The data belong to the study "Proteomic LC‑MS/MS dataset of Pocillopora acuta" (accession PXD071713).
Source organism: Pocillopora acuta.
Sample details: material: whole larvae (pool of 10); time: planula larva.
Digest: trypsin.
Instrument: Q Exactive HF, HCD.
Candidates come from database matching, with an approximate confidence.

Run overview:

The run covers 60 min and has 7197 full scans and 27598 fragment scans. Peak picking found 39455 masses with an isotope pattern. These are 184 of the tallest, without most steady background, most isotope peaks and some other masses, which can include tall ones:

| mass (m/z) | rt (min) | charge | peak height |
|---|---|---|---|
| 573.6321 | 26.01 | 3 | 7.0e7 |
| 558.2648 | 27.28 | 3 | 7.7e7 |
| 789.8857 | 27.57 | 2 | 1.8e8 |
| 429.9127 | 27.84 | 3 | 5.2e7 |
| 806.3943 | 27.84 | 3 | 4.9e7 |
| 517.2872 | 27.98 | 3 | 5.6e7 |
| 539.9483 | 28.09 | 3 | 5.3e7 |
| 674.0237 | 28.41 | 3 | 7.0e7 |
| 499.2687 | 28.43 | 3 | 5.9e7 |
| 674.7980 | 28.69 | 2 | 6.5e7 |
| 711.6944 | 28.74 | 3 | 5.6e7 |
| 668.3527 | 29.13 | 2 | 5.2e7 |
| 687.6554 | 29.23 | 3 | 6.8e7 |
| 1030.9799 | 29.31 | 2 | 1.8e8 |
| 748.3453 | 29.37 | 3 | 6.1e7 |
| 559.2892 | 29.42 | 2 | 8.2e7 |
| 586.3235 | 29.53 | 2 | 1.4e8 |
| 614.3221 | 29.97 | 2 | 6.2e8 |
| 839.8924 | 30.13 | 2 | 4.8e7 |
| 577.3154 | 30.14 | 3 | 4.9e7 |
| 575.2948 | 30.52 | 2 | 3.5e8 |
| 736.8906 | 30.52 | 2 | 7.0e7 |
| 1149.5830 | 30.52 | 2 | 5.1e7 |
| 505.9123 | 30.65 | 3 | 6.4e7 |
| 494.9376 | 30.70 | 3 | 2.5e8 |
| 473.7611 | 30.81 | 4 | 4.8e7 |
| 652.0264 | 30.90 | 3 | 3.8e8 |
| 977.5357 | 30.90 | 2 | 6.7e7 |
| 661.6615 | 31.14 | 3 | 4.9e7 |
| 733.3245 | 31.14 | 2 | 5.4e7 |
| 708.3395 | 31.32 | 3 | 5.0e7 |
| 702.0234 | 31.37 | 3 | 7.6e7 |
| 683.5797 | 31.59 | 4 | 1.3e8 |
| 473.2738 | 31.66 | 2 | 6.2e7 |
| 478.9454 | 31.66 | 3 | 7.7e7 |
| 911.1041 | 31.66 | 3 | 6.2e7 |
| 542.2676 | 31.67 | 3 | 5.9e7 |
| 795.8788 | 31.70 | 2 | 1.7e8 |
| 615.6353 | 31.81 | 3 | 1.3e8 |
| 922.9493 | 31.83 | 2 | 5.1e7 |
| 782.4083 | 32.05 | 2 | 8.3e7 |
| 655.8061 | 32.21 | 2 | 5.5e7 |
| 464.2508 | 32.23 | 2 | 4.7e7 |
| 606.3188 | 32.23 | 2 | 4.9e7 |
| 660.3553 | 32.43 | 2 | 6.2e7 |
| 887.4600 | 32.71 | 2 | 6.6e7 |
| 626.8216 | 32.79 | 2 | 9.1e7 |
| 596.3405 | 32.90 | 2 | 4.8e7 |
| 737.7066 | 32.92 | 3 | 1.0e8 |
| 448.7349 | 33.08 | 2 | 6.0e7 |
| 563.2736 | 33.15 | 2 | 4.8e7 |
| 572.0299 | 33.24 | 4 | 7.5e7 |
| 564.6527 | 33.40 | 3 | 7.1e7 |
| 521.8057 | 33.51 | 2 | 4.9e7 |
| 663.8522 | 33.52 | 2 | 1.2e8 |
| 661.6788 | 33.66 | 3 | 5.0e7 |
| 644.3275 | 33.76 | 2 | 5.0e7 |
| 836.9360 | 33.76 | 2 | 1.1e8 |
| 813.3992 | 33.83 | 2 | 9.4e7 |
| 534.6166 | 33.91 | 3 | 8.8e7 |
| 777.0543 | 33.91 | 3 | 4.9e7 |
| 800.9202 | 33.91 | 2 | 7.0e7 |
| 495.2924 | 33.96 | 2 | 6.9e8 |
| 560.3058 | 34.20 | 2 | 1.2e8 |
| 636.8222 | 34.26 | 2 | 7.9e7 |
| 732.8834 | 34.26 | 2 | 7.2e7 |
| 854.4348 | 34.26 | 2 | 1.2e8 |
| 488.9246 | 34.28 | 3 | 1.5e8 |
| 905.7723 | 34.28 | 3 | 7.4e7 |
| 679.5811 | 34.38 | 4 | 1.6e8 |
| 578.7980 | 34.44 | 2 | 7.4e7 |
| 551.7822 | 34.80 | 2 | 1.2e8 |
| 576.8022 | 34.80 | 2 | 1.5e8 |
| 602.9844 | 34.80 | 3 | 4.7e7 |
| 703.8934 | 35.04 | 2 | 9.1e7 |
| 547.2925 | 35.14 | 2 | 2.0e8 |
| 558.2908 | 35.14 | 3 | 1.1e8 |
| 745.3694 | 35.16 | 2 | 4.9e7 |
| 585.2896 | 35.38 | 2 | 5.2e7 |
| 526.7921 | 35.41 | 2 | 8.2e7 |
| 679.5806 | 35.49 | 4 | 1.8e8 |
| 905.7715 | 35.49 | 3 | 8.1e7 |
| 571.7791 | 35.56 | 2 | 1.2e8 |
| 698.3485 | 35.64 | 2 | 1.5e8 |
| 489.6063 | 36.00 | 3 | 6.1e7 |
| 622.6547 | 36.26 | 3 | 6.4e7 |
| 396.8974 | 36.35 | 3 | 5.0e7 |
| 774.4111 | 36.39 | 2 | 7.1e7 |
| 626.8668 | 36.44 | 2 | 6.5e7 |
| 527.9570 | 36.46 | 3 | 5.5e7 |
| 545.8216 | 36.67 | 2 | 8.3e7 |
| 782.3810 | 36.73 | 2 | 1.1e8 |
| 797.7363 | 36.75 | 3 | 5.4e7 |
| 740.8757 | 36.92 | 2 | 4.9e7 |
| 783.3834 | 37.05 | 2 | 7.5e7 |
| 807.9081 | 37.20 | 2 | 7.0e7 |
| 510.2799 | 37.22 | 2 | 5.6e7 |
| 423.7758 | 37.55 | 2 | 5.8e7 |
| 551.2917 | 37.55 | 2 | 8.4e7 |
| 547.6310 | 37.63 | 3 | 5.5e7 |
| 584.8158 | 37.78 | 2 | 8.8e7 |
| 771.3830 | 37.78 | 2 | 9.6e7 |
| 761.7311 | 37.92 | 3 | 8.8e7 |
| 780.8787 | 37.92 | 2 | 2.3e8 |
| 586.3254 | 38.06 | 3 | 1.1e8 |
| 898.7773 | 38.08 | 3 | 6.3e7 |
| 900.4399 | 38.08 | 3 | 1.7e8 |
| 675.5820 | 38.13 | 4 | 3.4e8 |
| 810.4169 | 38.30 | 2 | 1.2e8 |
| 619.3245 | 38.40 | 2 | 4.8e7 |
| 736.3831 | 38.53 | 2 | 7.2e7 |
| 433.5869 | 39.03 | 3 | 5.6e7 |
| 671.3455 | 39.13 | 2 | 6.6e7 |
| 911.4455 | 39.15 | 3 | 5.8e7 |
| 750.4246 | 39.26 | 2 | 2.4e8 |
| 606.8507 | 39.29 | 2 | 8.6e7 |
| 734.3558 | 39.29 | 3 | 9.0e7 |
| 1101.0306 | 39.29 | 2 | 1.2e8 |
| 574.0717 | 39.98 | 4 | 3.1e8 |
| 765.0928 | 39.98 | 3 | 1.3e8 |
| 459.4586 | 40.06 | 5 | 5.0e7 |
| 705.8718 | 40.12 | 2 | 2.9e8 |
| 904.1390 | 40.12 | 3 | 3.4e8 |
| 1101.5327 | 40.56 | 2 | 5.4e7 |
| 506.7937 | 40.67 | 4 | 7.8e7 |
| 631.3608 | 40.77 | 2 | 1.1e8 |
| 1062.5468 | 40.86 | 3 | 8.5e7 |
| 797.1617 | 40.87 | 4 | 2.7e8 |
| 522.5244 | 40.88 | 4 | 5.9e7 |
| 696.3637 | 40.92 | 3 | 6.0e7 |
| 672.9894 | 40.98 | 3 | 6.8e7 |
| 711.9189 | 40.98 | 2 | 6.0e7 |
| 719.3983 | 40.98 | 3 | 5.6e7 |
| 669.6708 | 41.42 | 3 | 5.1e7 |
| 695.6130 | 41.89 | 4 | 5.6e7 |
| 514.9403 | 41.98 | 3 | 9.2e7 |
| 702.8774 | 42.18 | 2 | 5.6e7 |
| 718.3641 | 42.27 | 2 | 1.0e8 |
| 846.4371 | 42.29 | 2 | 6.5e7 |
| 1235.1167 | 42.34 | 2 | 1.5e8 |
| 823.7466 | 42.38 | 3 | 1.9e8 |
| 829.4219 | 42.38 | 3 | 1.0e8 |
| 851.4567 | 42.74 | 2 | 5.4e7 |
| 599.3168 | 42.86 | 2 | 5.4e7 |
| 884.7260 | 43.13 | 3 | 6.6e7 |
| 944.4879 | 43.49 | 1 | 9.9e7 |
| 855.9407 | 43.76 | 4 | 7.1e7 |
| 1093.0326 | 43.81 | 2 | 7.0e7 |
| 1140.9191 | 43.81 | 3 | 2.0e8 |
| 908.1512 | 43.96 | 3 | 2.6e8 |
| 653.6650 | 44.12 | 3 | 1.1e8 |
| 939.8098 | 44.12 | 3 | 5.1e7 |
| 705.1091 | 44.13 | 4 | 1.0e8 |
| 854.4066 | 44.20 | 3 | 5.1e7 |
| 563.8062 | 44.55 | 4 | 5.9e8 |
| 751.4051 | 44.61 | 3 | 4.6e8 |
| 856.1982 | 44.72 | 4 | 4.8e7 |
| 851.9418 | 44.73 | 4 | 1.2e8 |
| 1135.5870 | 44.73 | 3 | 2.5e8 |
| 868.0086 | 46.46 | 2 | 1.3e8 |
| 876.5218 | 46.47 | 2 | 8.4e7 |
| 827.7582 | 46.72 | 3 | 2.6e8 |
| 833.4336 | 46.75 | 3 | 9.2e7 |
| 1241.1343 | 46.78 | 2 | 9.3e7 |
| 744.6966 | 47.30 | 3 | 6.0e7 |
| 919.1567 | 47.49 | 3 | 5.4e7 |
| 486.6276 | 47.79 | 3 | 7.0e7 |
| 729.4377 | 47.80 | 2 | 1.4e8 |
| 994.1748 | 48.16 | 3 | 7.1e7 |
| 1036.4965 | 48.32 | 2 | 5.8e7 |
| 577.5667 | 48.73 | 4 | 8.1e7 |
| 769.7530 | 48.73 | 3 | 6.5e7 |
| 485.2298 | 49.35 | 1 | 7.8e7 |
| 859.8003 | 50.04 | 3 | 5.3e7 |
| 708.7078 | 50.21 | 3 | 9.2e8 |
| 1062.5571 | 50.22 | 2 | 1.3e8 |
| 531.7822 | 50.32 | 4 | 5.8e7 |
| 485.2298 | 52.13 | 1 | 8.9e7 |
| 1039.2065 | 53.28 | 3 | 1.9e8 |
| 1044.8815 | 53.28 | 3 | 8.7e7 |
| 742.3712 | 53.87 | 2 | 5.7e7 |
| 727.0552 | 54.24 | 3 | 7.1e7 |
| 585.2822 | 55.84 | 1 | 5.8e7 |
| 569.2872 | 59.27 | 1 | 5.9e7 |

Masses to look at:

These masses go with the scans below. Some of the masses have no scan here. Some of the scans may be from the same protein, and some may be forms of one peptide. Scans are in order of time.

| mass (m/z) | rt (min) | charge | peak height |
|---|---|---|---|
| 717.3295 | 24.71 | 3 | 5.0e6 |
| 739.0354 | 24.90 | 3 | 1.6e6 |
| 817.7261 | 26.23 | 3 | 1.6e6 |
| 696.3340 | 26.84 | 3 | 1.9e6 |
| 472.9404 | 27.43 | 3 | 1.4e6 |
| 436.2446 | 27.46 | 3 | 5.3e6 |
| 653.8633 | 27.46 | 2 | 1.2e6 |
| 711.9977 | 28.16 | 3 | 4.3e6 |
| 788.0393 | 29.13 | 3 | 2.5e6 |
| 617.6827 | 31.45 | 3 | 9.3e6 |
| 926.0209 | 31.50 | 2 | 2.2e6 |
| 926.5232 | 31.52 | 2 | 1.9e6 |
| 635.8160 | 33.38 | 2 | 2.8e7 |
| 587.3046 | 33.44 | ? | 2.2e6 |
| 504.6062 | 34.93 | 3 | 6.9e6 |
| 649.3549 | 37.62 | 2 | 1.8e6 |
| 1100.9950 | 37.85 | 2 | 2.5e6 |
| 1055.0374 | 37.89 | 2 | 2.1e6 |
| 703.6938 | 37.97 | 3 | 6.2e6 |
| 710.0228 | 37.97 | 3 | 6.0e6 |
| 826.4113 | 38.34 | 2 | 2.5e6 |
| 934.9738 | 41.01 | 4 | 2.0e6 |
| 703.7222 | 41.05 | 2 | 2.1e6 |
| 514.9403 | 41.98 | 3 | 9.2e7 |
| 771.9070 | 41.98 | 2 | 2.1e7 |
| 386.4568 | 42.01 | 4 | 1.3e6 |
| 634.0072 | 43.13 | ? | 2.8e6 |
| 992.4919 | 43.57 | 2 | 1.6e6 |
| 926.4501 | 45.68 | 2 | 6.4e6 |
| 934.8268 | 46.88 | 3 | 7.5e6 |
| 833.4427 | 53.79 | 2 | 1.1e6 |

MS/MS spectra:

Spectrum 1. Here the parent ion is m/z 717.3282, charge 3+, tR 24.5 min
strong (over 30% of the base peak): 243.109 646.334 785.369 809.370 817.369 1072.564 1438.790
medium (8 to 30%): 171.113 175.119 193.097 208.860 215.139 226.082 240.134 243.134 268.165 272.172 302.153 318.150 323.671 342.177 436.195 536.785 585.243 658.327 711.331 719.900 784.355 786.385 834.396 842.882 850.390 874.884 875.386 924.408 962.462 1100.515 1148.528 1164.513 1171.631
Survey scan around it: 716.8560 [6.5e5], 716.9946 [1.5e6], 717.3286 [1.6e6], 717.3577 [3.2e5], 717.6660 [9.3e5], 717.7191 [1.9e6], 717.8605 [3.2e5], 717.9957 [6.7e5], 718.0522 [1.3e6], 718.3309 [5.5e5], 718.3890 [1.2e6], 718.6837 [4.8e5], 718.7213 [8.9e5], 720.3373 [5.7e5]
Peptide candidates: {"LGMVDPDEKDAQGM(+15.99)PLTC(+57.02)R as its M+1 isotope": "98%"}
Source protein: Thioredoxin domain-containing protein (pdam_00009060, A0A3M6T9B1, Pocillopora damicornis)
Interpreted peaks: 175.12 -> y1 +R; 436.20 -> y3 +TC(+57.02); 646.33 -> y5 +PL; 323.67 -> y5++; 850.39 -> y7 +GM(+15.99); 1164.51 -> y10 +DAQ; 711.33 -> y12++ +EK; 817.37 -> y14++ +PD; 874.88 -> y15++ +D; 924.41 -> y16++ +V; 171.11 -> b2 +LG; 302.15 -> b3 +M; 1100.52 -> y10-CH4SO; 785.37 -> y14-CH4SO++; 842.88 -> y15-CH4SO++; 875.39 -> y15++ M+1

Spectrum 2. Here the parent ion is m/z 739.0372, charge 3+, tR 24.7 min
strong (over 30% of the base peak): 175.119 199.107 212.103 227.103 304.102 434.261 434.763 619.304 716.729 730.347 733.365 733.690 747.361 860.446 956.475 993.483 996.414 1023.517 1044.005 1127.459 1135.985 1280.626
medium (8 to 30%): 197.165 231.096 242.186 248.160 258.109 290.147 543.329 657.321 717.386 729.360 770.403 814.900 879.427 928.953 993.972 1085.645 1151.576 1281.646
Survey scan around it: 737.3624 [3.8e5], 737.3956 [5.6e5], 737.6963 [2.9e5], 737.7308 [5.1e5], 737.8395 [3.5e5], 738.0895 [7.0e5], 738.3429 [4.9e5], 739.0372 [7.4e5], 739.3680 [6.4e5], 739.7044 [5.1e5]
Peptide candidates: {"KTEVEYGKEQYLQSIEDR": "99%"}
Source protein: Succinate dehydrogenase [ubiquinone] iron-sulfur subunit, mitochondrial (pdam_00005222, A0A3M6T4T1, Pocillopora damicornis)
Interpreted peaks: 175.12 -> y1 +R; 290.15 -> y2 +D; 619.30 -> y5 +SIE; 747.36 -> y6 +Q; 860.45 -> y7 +L; 1023.52 -> y8 +Y; 1151.58 -> y9 +Q; 1280.63 -> y10 +E; 733.37 -> y12++ +GK; 814.90 -> y13++ +Y; 879.43 -> y14++ +E; 928.95 -> y15++ +V; 993.48 -> y16++ +E; 1044.01 -> y17++ +T; 729.36 -> y6-H2O; 730.35 -> y6-NH3; 231.10 -> TE internal; 258.11 -> EQ internal

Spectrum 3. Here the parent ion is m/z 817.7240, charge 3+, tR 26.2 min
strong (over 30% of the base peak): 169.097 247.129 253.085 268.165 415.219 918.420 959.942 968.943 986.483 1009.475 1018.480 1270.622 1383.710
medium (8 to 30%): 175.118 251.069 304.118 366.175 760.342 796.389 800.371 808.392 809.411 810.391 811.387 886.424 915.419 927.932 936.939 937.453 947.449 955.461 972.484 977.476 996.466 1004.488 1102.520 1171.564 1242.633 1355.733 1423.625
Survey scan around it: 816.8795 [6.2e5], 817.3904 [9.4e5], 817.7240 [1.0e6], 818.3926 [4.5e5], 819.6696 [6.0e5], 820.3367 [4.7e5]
Peptide candidates: unknown

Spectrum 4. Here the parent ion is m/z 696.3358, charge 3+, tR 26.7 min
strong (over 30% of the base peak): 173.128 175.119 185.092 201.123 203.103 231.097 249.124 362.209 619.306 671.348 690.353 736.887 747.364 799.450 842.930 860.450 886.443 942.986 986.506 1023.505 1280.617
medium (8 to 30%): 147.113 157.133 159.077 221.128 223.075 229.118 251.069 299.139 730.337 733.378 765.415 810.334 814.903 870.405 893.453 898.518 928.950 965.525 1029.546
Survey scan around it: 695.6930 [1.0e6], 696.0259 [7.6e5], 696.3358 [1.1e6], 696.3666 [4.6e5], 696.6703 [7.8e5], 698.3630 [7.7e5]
Compared with scan 2, this peptide measures about 128.10 Da lighter. Recurring here: that scan's y5, y6, y7, y8, y10, y12++, y13++ and y15++.
Peptide candidates: {"TEVEYGKEQYLQSIEDR": "99%"}
Source protein: Succinate dehydrogenase [ubiquinone] iron-sulfur subunit, mitochondrial (pdam_00005222, A0A3M6T4T1, Pocillopora damicornis)
Interpreted peaks: 175.12 -> y1 +R; 619.31 -> y5; 747.36 -> y6 +Q; 860.45 -> y7 +L; 1023.51 -> y8 +Y; 1280.62 -> y10 +EQ; 733.38 -> y12++ +GK; 814.90 -> y13++ +Y; 928.95 -> y15++ +VE; 231.10 -> b2 +TE; 730.34 -> y6-NH3; 870.41 -> y14-H2O++; 203.10 -> a2

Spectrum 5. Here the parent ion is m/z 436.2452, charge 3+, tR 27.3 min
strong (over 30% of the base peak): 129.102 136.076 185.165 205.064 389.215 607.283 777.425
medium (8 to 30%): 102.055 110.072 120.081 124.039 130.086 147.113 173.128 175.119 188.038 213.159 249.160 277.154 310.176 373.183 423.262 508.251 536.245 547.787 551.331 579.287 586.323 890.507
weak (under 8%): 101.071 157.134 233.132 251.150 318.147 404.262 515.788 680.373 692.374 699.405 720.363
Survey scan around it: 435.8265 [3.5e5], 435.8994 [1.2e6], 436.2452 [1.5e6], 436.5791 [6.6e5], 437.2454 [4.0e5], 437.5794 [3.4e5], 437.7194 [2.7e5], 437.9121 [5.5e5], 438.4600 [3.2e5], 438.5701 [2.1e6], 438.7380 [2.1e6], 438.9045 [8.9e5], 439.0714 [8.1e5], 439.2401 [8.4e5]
Peptide candidates: {"LVGM(+15.99)IPEFTKR": "99%"}
Source protein: Thioredoxin domain-containing protein (pdam_00009060, A0A3M6T9B1, Pocillopora damicornis)
Interpreted peaks: 175.12 -> y1 +R; 404.26 -> y3 +TK; 551.33 -> y4 +F; 680.37 -> y5 +E; 777.43 -> y6 +P; 389.22 -> y6++; 890.51 -> y7 +I; 547.79 -> y9++ +GM(+15.99); 213.16 -> b2 +LV; 515.79 -> y9-CH4SO++; 185.17 -> a2; 318.15 -> GM(+15.99)I internal; 102.06 -> immonium E; 120.08 -> immonium F

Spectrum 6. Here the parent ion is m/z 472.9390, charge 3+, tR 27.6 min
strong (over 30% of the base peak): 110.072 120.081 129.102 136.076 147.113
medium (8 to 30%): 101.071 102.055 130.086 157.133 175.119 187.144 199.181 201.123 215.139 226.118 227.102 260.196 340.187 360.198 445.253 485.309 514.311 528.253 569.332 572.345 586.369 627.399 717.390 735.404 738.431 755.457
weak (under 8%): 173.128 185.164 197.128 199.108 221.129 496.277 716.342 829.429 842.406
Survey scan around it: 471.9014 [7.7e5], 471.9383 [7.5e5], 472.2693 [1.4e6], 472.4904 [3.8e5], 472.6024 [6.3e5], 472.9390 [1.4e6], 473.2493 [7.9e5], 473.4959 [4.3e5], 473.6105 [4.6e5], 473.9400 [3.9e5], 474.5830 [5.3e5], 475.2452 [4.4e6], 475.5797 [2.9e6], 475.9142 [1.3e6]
Peptide candidates: {"TKPELLYSPQLK": "90%"}
Source protein: STI1 domain-containing protein (pdam_00004294, A0A3M6T8K3, Pocillopora damicornis)
Interpreted peaks: 147.11 -> y1 +K; 260.20 -> y2 +L; 485.31 -> y4 +PQ; 572.35 -> y5 +S; 735.40 -> y6 +Y; 569.33 -> b5; 129.10 -> y1-H2O; 130.09 -> y1-NH3; 717.39 -> y6-H2O; 340.19 -> PEL internal; 101.07 -> immonium Q; 102.06 -> immonium E; 136.08 -> immonium Y
Apparently also in the isolation window: EKLESELILANR, charge 3, m/z 472.27; its peaks: 175.12 -> y1; 360.20 -> y3; 586.37 -> y5; 716.34 -> b6; 829.43 -> b7

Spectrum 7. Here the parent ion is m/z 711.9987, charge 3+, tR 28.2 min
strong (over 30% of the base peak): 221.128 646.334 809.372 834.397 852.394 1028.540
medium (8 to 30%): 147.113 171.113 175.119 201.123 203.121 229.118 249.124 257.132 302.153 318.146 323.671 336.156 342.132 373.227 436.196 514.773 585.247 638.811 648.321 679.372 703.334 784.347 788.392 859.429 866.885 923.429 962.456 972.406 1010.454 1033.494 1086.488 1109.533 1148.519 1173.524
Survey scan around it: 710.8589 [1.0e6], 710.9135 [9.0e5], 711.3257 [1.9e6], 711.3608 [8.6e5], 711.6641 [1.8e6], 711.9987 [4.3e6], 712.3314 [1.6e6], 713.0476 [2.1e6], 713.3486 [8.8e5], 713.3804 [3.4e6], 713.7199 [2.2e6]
Peptide candidates: {"LGMVDPDEKDAQGMPLTC(+57.02)R as its M+1 isotope": "99%"}
Source protein: Thioredoxin domain-containing protein (pdam_00009060, A0A3M6T9B1, Pocillopora damicornis)
Interpreted peaks: 175.12 -> y1 +R; 436.20 -> y3 +TC(+57.02); 646.33 -> y5 +PL; 323.67 -> y5++; 834.40 -> y7 +GM; 962.46 -> y8 +Q; 1033.49 -> y9 +A; 1148.52 -> y10 +D; 638.81 -> y11++ +K; 703.33 -> y12++ +E; 809.37 -> y14++ +PD; 866.89 -> y15++ +D; 1010.45 -> y18++ +GMV; 171.11 -> b2 +LG; 302.15 -> b3 +M; 784.35 -> b15-NH3++; 342.13 -> PDE internal

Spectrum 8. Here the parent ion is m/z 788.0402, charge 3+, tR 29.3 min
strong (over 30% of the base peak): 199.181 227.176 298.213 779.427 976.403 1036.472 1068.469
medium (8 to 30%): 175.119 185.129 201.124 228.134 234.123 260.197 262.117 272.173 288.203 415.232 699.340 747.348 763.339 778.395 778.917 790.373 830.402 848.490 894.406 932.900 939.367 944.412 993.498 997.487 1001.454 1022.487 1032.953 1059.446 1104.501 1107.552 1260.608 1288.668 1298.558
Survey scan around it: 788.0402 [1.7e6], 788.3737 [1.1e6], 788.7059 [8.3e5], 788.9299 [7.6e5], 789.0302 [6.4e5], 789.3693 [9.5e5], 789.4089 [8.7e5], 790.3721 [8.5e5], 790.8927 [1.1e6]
Peptide candidates: {"LIALSC(+57.02)DDVDTHKGWM(+15.99)EDIK": "90%"}
Source protein: Thioredoxin domain-containing protein (pdam_00009060, A0A3M6T9B1, Pocillopora damicornis)
Interpreted peaks: 260.20 -> y2 +IK; 894.41 -> y7; 1022.49 -> y8 +K; 1260.61 -> y10 +TH; 932.90 -> y15++; 976.40 -> y16++ +S; 1032.95 -> y17++ +L; 1068.47 -> y18++ +A; 227.18 -> b2 +LI; 298.21 -> b3 +A; 830.40 -> y7-CH4SO; 944.41 -> y16-CH4SO++; 1036.47 -> y18-CH4SO++; 199.18 -> a2; 185.13 -> IA internal; 201.12 -> LS internal

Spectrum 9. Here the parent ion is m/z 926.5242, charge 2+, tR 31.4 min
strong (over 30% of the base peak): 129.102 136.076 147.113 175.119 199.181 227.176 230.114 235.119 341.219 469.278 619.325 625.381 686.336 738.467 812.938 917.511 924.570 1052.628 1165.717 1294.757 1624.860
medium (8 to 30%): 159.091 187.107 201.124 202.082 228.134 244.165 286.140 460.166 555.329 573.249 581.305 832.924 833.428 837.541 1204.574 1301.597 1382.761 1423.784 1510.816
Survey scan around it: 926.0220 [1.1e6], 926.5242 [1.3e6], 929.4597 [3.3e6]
Peptide candidates: {"LINSEEIQSVIRPAGPK as its M+1 isotope": "99%"}
Source protein: Large ribosomal subunit protein uL4 C-terminal domain-containing protein (pdam_00003887, A0A3M6U651, Pocillopora damicornis)
Interpreted peaks: 147.11 -> y1 +K; 244.17 -> y2 +P; 469.28 -> y5 +PAG; 625.38 -> y6 +R; 738.47 -> y7 +I; 837.54 -> y8 +V; 924.57 -> y9 +S; 1052.63 -> y10 +Q; 1165.72 -> y11 +I; 1294.76 -> y12 +E; 1423.78 -> y13 +E; 1510.82 -> y14 +S; 1624.86 -> y15 +N; 812.94 -> y15++; 227.18 -> b2 +LI; 341.22 -> b3 +N; 686.34 -> b6 +SEE; 1382.76 -> b12; 129.10 -> y1-H2O; 199.18 -> a2; 917.51 -> prec-NH3++; 187.11 -> SV internal; 202.08 -> NS internal; 228.13 -> IN internal; 460.17 -> NSEE internal

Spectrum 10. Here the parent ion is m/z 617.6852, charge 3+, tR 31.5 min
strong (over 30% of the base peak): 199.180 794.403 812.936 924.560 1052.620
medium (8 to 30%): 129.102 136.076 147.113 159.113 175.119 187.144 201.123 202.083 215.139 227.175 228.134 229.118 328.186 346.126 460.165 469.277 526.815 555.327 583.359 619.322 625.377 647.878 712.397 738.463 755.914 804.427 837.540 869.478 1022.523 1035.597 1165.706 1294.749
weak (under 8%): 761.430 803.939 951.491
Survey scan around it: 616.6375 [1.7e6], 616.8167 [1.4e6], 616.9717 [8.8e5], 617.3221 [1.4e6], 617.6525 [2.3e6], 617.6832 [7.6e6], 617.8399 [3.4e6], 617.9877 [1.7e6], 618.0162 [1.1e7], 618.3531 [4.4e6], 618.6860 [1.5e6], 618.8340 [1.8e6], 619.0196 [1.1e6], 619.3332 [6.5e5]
Peptide candidates: {"LINSEEIQSVIRPAGPK": "99%"}
Source protein: Large ribosomal subunit protein uL4 C-terminal domain-containing protein (pdam_00003887, A0A3M6U651, Pocillopora damicornis)
Interpreted peaks: 147.11 -> y1 +K; 469.28 -> y5; 625.38 -> y6 +R; 738.46 -> y7 +I; 924.56 -> y9 +SV; 1052.62 -> y10 +Q; 526.82 -> y10++; 1165.71 -> y11 +I; 583.36 -> y11++; 1294.75 -> y12 +E; 647.88 -> y12++; 712.40 -> y13++ +E; 755.91 -> y14++ +S; 812.94 -> y15++ +N; 869.48 -> y16++ +I; 227.18 -> b2 +LI; 129.10 -> y1-H2O; 1035.60 -> y10-NH3; 199.18 -> a2; 202.08 -> NS internal; 228.13 -> IN internal; 346.13 -> SEE internal; 460.17 -> NSEE internal

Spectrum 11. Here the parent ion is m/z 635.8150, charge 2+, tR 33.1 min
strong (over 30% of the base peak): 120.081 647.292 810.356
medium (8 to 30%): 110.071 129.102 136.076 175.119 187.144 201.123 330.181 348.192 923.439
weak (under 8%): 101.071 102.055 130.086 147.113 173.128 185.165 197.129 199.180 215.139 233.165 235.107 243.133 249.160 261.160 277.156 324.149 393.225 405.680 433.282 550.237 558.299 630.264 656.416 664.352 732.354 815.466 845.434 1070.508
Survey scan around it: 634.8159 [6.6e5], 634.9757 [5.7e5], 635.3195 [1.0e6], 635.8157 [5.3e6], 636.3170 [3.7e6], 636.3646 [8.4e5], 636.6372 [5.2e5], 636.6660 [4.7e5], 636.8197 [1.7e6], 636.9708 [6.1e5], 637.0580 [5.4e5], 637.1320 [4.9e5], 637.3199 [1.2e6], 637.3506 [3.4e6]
Peptide candidates: {"LSFLYPASC(+57.02)GR": "99%"}
Source protein: Thioredoxin domain-containing protein (pdam_00009060, A0A3M6T9B1, Pocillopora damicornis)
Interpreted peaks: 175.12 -> y1 +R; 550.24 -> y5; 647.29 -> y6 +P; 324.15 -> y6++; 810.36 -> y7 +Y; 405.68 -> y7++; 923.44 -> y8 +L; 1070.51 -> y9 +F; 201.12 -> b2 +LS; 348.19 -> b3 +F; 630.26 -> y6-NH3; 330.18 -> b3-H2O; 173.13 -> a2; 233.17 -> FL-CO internal; 235.11 -> SF internal; 249.16 -> LY-CO internal; 261.16 -> FL internal; 277.16 -> LY internal; 120.08 -> immonium F; 136.08 -> immonium Y

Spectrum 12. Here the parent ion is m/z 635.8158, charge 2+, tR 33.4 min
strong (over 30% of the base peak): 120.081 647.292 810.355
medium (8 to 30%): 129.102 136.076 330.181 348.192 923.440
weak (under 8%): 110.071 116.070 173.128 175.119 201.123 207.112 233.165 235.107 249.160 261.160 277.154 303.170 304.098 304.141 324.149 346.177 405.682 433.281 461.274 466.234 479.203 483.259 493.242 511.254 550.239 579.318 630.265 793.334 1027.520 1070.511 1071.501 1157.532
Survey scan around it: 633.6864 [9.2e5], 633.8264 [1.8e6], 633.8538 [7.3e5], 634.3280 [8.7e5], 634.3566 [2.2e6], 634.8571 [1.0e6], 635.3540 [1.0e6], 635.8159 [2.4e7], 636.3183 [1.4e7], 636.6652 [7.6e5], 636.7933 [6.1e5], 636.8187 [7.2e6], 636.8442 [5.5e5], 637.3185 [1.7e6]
The same precursor as scan 11 and at about the same time. The peaks in common include scan 11's y1, y5, y6, y6++, y7, y7++, y8 and y9.
Peptide candidates: {"LSFLYPASC(+57.02)GR": "99%"}
Source protein: Thioredoxin domain-containing protein (pdam_00009060, A0A3M6T9B1, Pocillopora damicornis)
Interpreted peaks: 175.12 -> y1 +R; 479.20 -> y4 +SC(+57.02)G; 550.24 -> y5 +A; 647.29 -> y6 +P; 324.15 -> y6++; 810.36 -> y7 +Y; 405.68 -> y7++; 923.44 -> y8 +L; 1070.51 -> y9 +F; 1157.53 -> y10 +S; 201.12 -> b2 +LS; 348.19 -> b3 +F; 461.27 -> b4 +L; 630.27 -> y6-NH3; 793.33 -> y7-NH3; 330.18 -> b3-H2O; 173.13 -> a2; 433.28 -> a4; 207.11 -> SF-CO internal; 233.17 -> FL-CO internal; 235.11 -> SF internal; 249.16 -> LY-CO internal; 261.16 -> FL internal; 277.15 -> LY internal; 511.25 -> SFLY internal; 120.08 -> immonium F; 136.08 -> immonium Y

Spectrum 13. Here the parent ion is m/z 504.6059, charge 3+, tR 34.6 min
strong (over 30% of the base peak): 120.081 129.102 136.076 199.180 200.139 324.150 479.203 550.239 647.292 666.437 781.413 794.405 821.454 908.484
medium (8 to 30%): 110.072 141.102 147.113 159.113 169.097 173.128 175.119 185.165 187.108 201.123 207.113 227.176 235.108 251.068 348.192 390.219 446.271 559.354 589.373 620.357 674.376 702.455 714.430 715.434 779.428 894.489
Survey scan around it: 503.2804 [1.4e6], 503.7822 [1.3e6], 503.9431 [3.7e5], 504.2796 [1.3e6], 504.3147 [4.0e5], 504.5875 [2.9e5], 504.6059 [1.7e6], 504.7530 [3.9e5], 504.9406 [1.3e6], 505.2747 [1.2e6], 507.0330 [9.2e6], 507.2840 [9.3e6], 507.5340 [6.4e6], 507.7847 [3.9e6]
Against scan 12, this peptide measures about 241.18 Da heavier. Shared peaks include scan 12's y1, y4, y5, y6 and y6++. Moved by the same mass: that scan's b3 to 589.37 (b5 here), b4 to 702.46 (b6 here).
Peptide candidates: {"LKLSFLYPASC(+57.02)GR": "98%"}
Source protein: Thioredoxin domain-containing protein (pdam_00009060, A0A3M6T9B1, Pocillopora damicornis)
Interpreted peaks: 175.12 -> y1 +R; 479.20 -> y4 +SC(+57.02)G; 550.24 -> y5 +A; 647.29 -> y6 +P; 324.15 -> y6++; 589.37 -> b5; 702.46 -> b6 +L; 348.19 -> LSF internal; 120.08 -> immonium F; 136.08 -> immonium Y

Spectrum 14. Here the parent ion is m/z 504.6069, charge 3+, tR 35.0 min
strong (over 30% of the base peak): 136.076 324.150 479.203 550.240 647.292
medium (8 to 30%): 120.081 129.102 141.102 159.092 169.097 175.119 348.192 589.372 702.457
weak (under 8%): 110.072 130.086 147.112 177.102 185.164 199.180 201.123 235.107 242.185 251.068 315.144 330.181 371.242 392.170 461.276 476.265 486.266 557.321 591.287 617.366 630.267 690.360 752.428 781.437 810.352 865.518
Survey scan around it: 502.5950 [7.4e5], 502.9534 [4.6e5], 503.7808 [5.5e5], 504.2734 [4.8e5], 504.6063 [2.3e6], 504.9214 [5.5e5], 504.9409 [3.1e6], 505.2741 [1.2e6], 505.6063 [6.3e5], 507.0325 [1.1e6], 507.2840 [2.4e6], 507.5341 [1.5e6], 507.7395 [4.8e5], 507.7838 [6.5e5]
Same precursor as scan 13 and at about the same time. The peaks in common include that scan's b5, b6, y1, y4, y5, y6 and y6++.
Peptide candidates: {"LKLSFLYPASC(+57.02)GR": "99%"}
Source protein: Thioredoxin domain-containing protein (pdam_00009060, A0A3M6T9B1, Pocillopora damicornis)
Interpreted peaks: 175.12 -> y1 +R; 392.17 -> y3 +C(+57.02)G; 479.20 -> y4 +S; 550.24 -> y5 +A; 647.29 -> y6 +P; 324.15 -> y6++; 810.35 -> y7 +Y; 242.19 -> b2 +LK; 589.37 -> b5 +LSF; 702.46 -> b6 +L; 865.52 -> b7 +Y; 630.27 -> y6-NH3; 315.14 -> y6-H2O++; 141.10 -> PA-CO internal; 169.10 -> PA internal; 201.12 -> LS internal; 235.11 -> SF internal; 330.18 -> LSF-H2O internal; 348.19 -> LSF internal; 461.28 -> LSFL internal; 120.08 -> immonium F; 136.08 -> immonium Y

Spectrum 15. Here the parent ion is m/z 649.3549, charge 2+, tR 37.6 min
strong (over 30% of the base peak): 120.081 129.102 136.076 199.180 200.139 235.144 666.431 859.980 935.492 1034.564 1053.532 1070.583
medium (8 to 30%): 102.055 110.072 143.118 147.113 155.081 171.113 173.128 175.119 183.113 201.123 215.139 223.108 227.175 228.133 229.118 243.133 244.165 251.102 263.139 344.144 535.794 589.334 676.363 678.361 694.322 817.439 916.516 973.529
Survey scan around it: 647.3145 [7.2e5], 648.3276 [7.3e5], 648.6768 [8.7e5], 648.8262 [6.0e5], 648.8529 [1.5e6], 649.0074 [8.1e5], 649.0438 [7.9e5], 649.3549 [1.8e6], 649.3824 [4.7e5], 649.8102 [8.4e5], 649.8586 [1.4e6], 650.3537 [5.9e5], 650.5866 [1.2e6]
Peptide candidates: {"NLPGVDILSVDR": "90%"}
Source protein: Large ribosomal subunit protein uL4 C-terminal domain-containing protein (pdam_00003887, A0A3M6U651, Pocillopora damicornis)
Interpreted peaks: 175.12 -> y1 +R; 589.33 -> y5; 817.44 -> y7 +DI; 916.52 -> y8 +V; 973.53 -> y9 +G; 1070.58 -> y10 +P; 535.79 -> y10++; 228.13 -> b2 +NL; 200.14 -> a2

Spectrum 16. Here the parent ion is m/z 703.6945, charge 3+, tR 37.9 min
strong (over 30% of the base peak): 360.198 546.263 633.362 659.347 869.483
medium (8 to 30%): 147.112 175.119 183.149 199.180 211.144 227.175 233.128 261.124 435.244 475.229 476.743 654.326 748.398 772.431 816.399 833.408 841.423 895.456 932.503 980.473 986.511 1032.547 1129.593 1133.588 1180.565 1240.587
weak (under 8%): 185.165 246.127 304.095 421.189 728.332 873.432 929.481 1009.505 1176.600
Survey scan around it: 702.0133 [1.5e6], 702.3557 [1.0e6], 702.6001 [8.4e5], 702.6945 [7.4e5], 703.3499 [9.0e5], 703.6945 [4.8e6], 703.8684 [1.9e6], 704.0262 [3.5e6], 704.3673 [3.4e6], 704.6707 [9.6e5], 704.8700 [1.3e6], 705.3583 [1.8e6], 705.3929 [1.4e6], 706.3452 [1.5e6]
Peptide candidates: {"IKTDLM(+15.99)DFPYPIIADQGR": "99%"}
Source protein: Thioredoxin domain-containing protein (pdam_00009060, A0A3M6T9B1, Pocillopora damicornis)
Interpreted peaks: 175.12 -> y1 +R; 360.20 -> y3 +QG; 475.23 -> y4 +D; 546.26 -> y5 +A; 659.35 -> y6 +I; 772.43 -> y7 +I; 869.48 -> y8 +P; 435.24 -> y8++; 1032.55 -> y9 +Y; 1129.59 -> y10 +P; 833.41 -> b7; 980.47 -> b8 +F; 1240.59 -> b10 +PY; 1176.60 -> b10-CH4SO; 183.15 -> PI-CO internal; 199.18 -> II-CO internal; 211.14 -> PI internal; 227.18 -> II internal; 261.12 -> LM(+15.99) internal

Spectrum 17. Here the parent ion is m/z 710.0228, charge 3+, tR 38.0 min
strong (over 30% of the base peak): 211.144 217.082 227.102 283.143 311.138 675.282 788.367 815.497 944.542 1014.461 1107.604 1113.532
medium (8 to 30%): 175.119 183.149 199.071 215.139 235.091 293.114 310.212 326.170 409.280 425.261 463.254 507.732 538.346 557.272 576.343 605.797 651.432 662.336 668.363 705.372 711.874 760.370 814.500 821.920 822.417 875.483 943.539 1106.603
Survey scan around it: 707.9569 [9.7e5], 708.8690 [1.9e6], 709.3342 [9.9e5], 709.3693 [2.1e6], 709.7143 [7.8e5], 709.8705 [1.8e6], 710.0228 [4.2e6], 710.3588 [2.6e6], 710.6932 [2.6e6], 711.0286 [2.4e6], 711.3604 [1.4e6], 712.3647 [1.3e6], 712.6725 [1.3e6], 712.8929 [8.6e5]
Peptide candidates: {"GHHVDEIPEVPLVVSDGIES": "90%"}
Source protein: Large ribosomal subunit protein uL4 C-terminal domain-containing protein (pdam_00003887, A0A3M6U651, Pocillopora damicornis)
Interpreted peaks: 235.09 -> y2 +ES; 675.28 -> b6; 788.37 -> b7 +I; 1014.46 -> b9 +PE; 507.73 -> b9++; 1113.53 -> b10 +V; 557.27 -> b10++; 605.80 -> b11++ +P; 662.34 -> b12++ +L; 711.87 -> b13++ +V; 217.08 -> y2-H2O; 760.37 -> a7; 310.21 -> VPL internal; 326.17 -> PEV internal; 409.28 -> VPLV internal

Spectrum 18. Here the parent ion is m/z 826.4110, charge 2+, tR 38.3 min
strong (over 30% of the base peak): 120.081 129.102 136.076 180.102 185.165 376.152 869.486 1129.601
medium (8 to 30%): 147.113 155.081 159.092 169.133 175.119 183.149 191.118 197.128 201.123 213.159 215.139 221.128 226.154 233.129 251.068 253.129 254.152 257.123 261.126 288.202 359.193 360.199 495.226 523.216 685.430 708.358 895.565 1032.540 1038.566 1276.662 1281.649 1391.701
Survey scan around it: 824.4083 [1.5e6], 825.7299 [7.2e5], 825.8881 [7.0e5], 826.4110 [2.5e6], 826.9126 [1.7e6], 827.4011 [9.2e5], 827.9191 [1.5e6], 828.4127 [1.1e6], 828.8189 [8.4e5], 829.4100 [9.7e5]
Compared with scan 16, the neutral mass is about 457.25 Da lighter. Shared peaks include that scan's y1, y3, y8, y9 and y10. Shifted by that mass: scan 16's b7 to 376.15 (b3 here), b8 to 523.22 (b4 here).
Peptide candidates: {"LM(+15.99)DFPYPIIADQGR": "99%"}
Source protein: Thioredoxin domain-containing protein (pdam_00009060, A0A3M6T9B1, Pocillopora damicornis)
Interpreted peaks: 175.12 -> y1 +R; 360.20 -> y3 +QG; 869.49 -> y8; 1032.54 -> y9 +Y; 1129.60 -> y10 +P; 1276.66 -> y11 +F; 1391.70 -> y12 +D; 261.13 -> b2 +LM(+15.99); 376.15 -> b3 +D; 523.22 -> b4 +F; 197.13 -> b2-CH4SO; 233.13 -> a2; 495.23 -> a4; 120.08 -> immonium F; 136.08 -> immonium Y

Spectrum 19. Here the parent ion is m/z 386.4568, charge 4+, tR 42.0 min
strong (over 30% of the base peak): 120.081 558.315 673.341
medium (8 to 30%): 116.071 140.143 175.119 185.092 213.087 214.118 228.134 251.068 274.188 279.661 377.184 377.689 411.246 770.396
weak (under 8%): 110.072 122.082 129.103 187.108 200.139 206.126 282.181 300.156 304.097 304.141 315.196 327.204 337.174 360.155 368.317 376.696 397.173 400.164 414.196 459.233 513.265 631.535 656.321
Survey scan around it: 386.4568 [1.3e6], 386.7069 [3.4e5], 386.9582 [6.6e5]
Peptide candidates: {"VNLGEIFPDFHVR": "99%"}
Source protein: Thioredoxin domain-containing protein (pdam_00009060, A0A3M6T9B1, Pocillopora damicornis)
Interpreted peaks: 175.12 -> y1 +R; 274.19 -> y2 +V; 411.25 -> y3 +H; 206.13 -> y3++; 558.32 -> y4 +F; 279.66 -> y4++; 673.34 -> y5 +D; 337.17 -> y5++; 770.40 -> y6 +P; 459.23 -> y7++ +F; 214.12 -> b2 +VN; 327.20 -> b3 +L; 513.27 -> b5 +GE; 656.32 -> y5-NH3; 376.70 -> y6-H2O++; 377.18 -> y6-NH3++; 185.09 -> PD-CO internal; 200.14 -> NL-CO internal; 213.09 -> PD internal; 228.13 -> NL internal; 300.16 -> LGE internal; 360.16 -> FPD internal; 400.16 -> DFH internal; 414.20 -> NLGE internal; 110.07 -> immonium H; 120.08 -> immonium F

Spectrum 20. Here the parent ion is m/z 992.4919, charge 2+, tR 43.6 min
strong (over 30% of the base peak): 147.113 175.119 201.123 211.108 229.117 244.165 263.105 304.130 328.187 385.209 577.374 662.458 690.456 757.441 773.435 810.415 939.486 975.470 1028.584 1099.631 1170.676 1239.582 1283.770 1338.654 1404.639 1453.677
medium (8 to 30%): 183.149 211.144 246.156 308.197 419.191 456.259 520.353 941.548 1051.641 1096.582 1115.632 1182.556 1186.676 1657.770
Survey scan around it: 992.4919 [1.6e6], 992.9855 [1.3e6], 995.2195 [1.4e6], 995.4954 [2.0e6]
Peptide candidates: {"YAM(+15.99)C(+57.02)SALAASALPALVMAR as its M+1 isotope": "90%"}
Source protein: Large ribosomal subunit protein uL4 C-terminal domain-containing protein (pdam_00003887, A0A3M6U651, Pocillopora damicornis)
Interpreted peaks: 175.12 -> y1 +R; 246.16 -> y2 +A; 757.44 -> y7; 941.55 -> y9 +AL; 1028.58 -> y10 +S; 1099.63 -> y11 +A; 1170.68 -> y12 +A; 1283.77 -> y13 +L

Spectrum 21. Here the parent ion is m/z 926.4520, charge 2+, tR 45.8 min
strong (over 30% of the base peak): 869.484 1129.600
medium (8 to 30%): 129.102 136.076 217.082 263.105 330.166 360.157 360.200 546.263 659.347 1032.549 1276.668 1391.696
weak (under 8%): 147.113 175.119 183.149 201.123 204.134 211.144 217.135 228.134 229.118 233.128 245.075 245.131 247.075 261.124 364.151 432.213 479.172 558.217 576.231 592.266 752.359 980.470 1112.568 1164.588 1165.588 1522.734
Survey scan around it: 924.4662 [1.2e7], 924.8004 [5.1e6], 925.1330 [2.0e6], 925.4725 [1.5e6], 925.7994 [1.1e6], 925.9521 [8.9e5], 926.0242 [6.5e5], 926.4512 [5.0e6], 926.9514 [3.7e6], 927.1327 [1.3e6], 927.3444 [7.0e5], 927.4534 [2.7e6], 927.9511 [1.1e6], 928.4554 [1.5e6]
Relative to scan 18, the neutral mass is about 200.08 Da heavier. Recurring here: that scan's y1, y3, y8, y9, y10, y11 and y12. Shifted by that mass: that scan's b3 to 576.23 (b5 here).
Peptide candidates: {"TDLMDFPYPIIADQGR": "99%"}
Source protein: Thioredoxin domain-containing protein (pdam_00009060, A0A3M6T9B1, Pocillopora damicornis)
Interpreted peaks: 175.12 -> y1 +R; 360.20 -> y3 +QG; 546.26 -> y5 +AD; 659.35 -> y6 +I; 869.48 -> y8 +PI; 1032.55 -> y9 +Y; 1129.60 -> y10 +P; 1276.67 -> y11 +F; 1391.70 -> y12 +D; 1522.73 -> y13 +M; 217.08 -> b2 +TD; 330.17 -> b3 +L; 576.23 -> b5 +MD; 1112.57 -> y10-NH3; 558.22 -> b5-H2O; 183.15 -> PI-CO internal; 201.12 -> DL-CO internal; 211.14 -> PI internal; 217.14 -> LM-CO internal; 229.12 -> DL internal; 233.13 -> PY-CO internal; 245.13 -> LM internal; 247.08 -> MD internal; 261.12 -> PY internal; 263.11 -> DF internal; 360.16 -> DLM internal; 136.08 -> immonium Y

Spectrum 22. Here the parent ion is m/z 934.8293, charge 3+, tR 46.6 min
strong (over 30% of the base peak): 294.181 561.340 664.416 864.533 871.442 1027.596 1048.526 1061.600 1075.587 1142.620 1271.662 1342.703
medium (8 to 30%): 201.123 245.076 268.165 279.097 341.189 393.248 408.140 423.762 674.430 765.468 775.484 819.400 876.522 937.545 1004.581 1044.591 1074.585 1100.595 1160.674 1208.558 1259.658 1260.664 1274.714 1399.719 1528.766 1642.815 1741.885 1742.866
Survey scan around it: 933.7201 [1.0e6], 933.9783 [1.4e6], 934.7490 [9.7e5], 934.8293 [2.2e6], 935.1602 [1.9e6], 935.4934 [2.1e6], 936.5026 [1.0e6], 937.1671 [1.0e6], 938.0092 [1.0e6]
Peptide candidates: {"(+42.01)-AARPLITVYDEAGENVGQTTLPAVFK": "99%"}
Source protein: Large ribosomal subunit protein uL4 C-terminal domain-containing protein (pdam_00003887, A0A3M6U651, Pocillopora damicornis)
Interpreted peaks: 294.18 -> y2 +FK; 393.25 -> y3 +V; 561.34 -> y5 +PA; 674.43 -> y6 +L; 775.48 -> y7 +T; 876.52 -> y8 +T; 1004.58 -> y9 +Q; 1061.60 -> y10 +G; 1160.67 -> y11 +V; 1274.71 -> y12 +N; 341.19 -> b3 +(+42.01)-AAR; 664.42 -> b6 +PLI; 765.47 -> b7 +T; 864.53 -> b8 +V; 1027.60 -> b9 +Y; 1142.62 -> b10 +D; 1271.66 -> b11 +E; 1342.70 -> b12 +A; 1399.72 -> b13 +G; 1528.77 -> b14 +E; 1642.82 -> b15 +N; 1741.89 -> b16 +V; 871.44 -> b16++; 1044.59 -> y10-NH3; 423.76 -> b8-H2O++; 201.12 -> TV internal; 245.08 -> DE internal; 268.17 -> PAV internal; 279.10 -> YD internal; 408.14 -> YDE internal

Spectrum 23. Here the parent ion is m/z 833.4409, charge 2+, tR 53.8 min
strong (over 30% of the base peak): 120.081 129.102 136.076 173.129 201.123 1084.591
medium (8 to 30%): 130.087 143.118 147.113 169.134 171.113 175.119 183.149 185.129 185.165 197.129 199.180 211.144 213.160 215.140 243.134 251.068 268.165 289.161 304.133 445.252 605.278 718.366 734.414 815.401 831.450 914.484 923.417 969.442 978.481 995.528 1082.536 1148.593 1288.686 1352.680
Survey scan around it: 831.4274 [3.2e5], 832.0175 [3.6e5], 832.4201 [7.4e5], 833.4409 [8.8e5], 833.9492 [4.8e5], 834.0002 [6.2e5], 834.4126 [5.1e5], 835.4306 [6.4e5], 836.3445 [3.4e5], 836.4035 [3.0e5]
Peptide candidates: {"SILGFGLM(+15.99)ILC(+57.02)GVNR": "99%"}
Source protein: Phospholipase A2 (pdam_00002778, A0A3M6TTU8, Pocillopora damicornis)
Interpreted peaks: 175.12 -> y1 +R; 289.16 -> y2 +N; 445.25 -> y4 +GV; 605.28 -> y5 +C(+57.02); 718.37 -> y6 +L; 831.45 -> y7 +I; 978.48 -> y8 +M(+15.99); 1148.59 -> y10 +GL; 1352.68 -> y12 +GF; 201.12 -> b2 +SI; 914.48 -> y8-CH4SO; 1084.59 -> y10-CH4SO; 1288.69 -> y12-CH4SO; 173.13 -> a2; 120.08 -> immonium F

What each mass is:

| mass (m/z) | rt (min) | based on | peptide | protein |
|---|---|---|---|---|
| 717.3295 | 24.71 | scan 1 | LGMVDPDEKDAQGM(+15.99)PLTC(+57.02)R as its M+1 isotope | Thioredoxin domain-containing protein (A0A3M6T9B1) |
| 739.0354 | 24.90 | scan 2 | KTEVEYGKEQYLQSIEDR | Succinate dehydrogenase [ubiquinone] iron-sulfur subunit, mitochondrial (A0A3M6T4T1) |
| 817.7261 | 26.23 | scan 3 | unassigned | - |
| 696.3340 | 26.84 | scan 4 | TEVEYGKEQYLQSIEDR | Succinate dehydrogenase [ubiquinone] iron-sulfur subunit, mitochondrial (A0A3M6T4T1) |
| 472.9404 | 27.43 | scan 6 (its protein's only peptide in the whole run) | TKPELLYSPQLK | STI1 domain-containing protein (A0A3M6T8K3) (rests on one peptide) |
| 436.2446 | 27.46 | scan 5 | LVGM(+15.99)IPEFTKR | Thioredoxin domain-containing protein (A0A3M6T9B1) |
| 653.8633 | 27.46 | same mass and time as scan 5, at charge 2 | LVGM(+15.99)IPEFTKR | Thioredoxin domain-containing protein (A0A3M6T9B1) |
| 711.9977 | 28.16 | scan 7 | LGMVDPDEKDAQGMPLTC(+57.02)R as its M+1 isotope | Thioredoxin domain-containing protein (A0A3M6T9B1) |
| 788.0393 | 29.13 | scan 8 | LIALSC(+57.02)DDVDTHKGWM(+15.99)EDIK | Thioredoxin domain-containing protein (A0A3M6T9B1) |
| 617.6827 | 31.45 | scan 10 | LINSEEIQSVIRPAGPK | Large ribosomal subunit protein uL4 C-terminal domain-containing protein (A0A3M6U651) |
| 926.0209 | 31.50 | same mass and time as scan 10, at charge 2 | LINSEEIQSVIRPAGPK | Large ribosomal subunit protein uL4 C-terminal domain-containing protein (A0A3M6U651) |
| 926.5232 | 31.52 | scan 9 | LINSEEIQSVIRPAGPK as its M+1 isotope | Large ribosomal subunit protein uL4 C-terminal domain-containing protein (A0A3M6U651) |
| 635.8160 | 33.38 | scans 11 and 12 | LSFLYPASC(+57.02)GR | Thioredoxin domain-containing protein (A0A3M6T9B1) |
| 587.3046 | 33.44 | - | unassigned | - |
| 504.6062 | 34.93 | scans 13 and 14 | LKLSFLYPASC(+57.02)GR | Thioredoxin domain-containing protein (A0A3M6T9B1) |
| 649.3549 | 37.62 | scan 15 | NLPGVDILSVDR | Large ribosomal subunit protein uL4 C-terminal domain-containing protein (A0A3M6U651) |
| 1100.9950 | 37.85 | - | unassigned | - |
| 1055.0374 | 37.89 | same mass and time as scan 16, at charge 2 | IKTDLM(+15.99)DFPYPIIADQGR | Thioredoxin domain-containing protein (A0A3M6T9B1) |
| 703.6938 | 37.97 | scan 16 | IKTDLM(+15.99)DFPYPIIADQGR | Thioredoxin domain-containing protein (A0A3M6T9B1) |
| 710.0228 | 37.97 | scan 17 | GHHVDEIPEVPLVVSDGIES | Large ribosomal subunit protein uL4 C-terminal domain-containing protein (A0A3M6U651) |
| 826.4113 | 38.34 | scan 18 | LM(+15.99)DFPYPIIADQGR | Thioredoxin domain-containing protein (A0A3M6T9B1) |
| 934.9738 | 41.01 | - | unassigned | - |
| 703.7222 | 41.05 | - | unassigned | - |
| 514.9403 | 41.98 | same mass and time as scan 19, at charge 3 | VNLGEIFPDFHVR | Thioredoxin domain-containing protein (A0A3M6T9B1) |
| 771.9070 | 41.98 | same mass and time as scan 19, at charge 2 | VNLGEIFPDFHVR | Thioredoxin domain-containing protein (A0A3M6T9B1) |
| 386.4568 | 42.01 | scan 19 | VNLGEIFPDFHVR | Thioredoxin domain-containing protein (A0A3M6T9B1) |
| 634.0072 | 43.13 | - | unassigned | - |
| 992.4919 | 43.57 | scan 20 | YAM(+15.99)C(+57.02)SALAASALPALVMAR as its M+1 isotope | Large ribosomal subunit protein uL4 C-terminal domain-containing protein (A0A3M6U651) |
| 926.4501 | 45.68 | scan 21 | TDLMDFPYPIIADQGR | Thioredoxin domain-containing protein (A0A3M6T9B1) |
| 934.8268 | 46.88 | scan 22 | (+42.01)-AARPLITVYDEAGENVGQTTLPAVFK | Large ribosomal subunit protein uL4 C-terminal domain-containing protein (A0A3M6U651) |
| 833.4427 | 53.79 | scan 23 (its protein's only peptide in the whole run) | SILGFGLM(+15.99)ILC(+57.02)GVNR | Phospholipase A2 (A0A3M6TTU8) (rests on one peptide) |

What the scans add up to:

- Scans 1, 5, 7, 8, 11, 12, 13, 14, 16, 18, 19 and 21: 9 peptides of Thioredoxin domain-containing protein (pdam_00009060, A0A3M6T9B1, Pocillopora damicornis). These scans cover residues 2-14, 51-61, 65-84, 87-104, 110-128 and 141-153 of its 225 residues.
- Scans 2 and 4: 2 peptides of Succinate dehydrogenase [ubiquinone] iron-sulfur subunit, mitochondrial (pdam_00005222, A0A3M6T4T1, Pocillopora damicornis). These scans cover residues 124-141 of its 246 residues.
- Scans 9, 10, 15, 17, 20 and 22: 5 peptides of Large ribosomal subunit protein uL4 C-terminal domain-containing protein (pdam_00003887, A0A3M6U651, Pocillopora damicornis). These scans cover residues 1-26, 119-157, 220-231 and 289-305 of its 359 residues.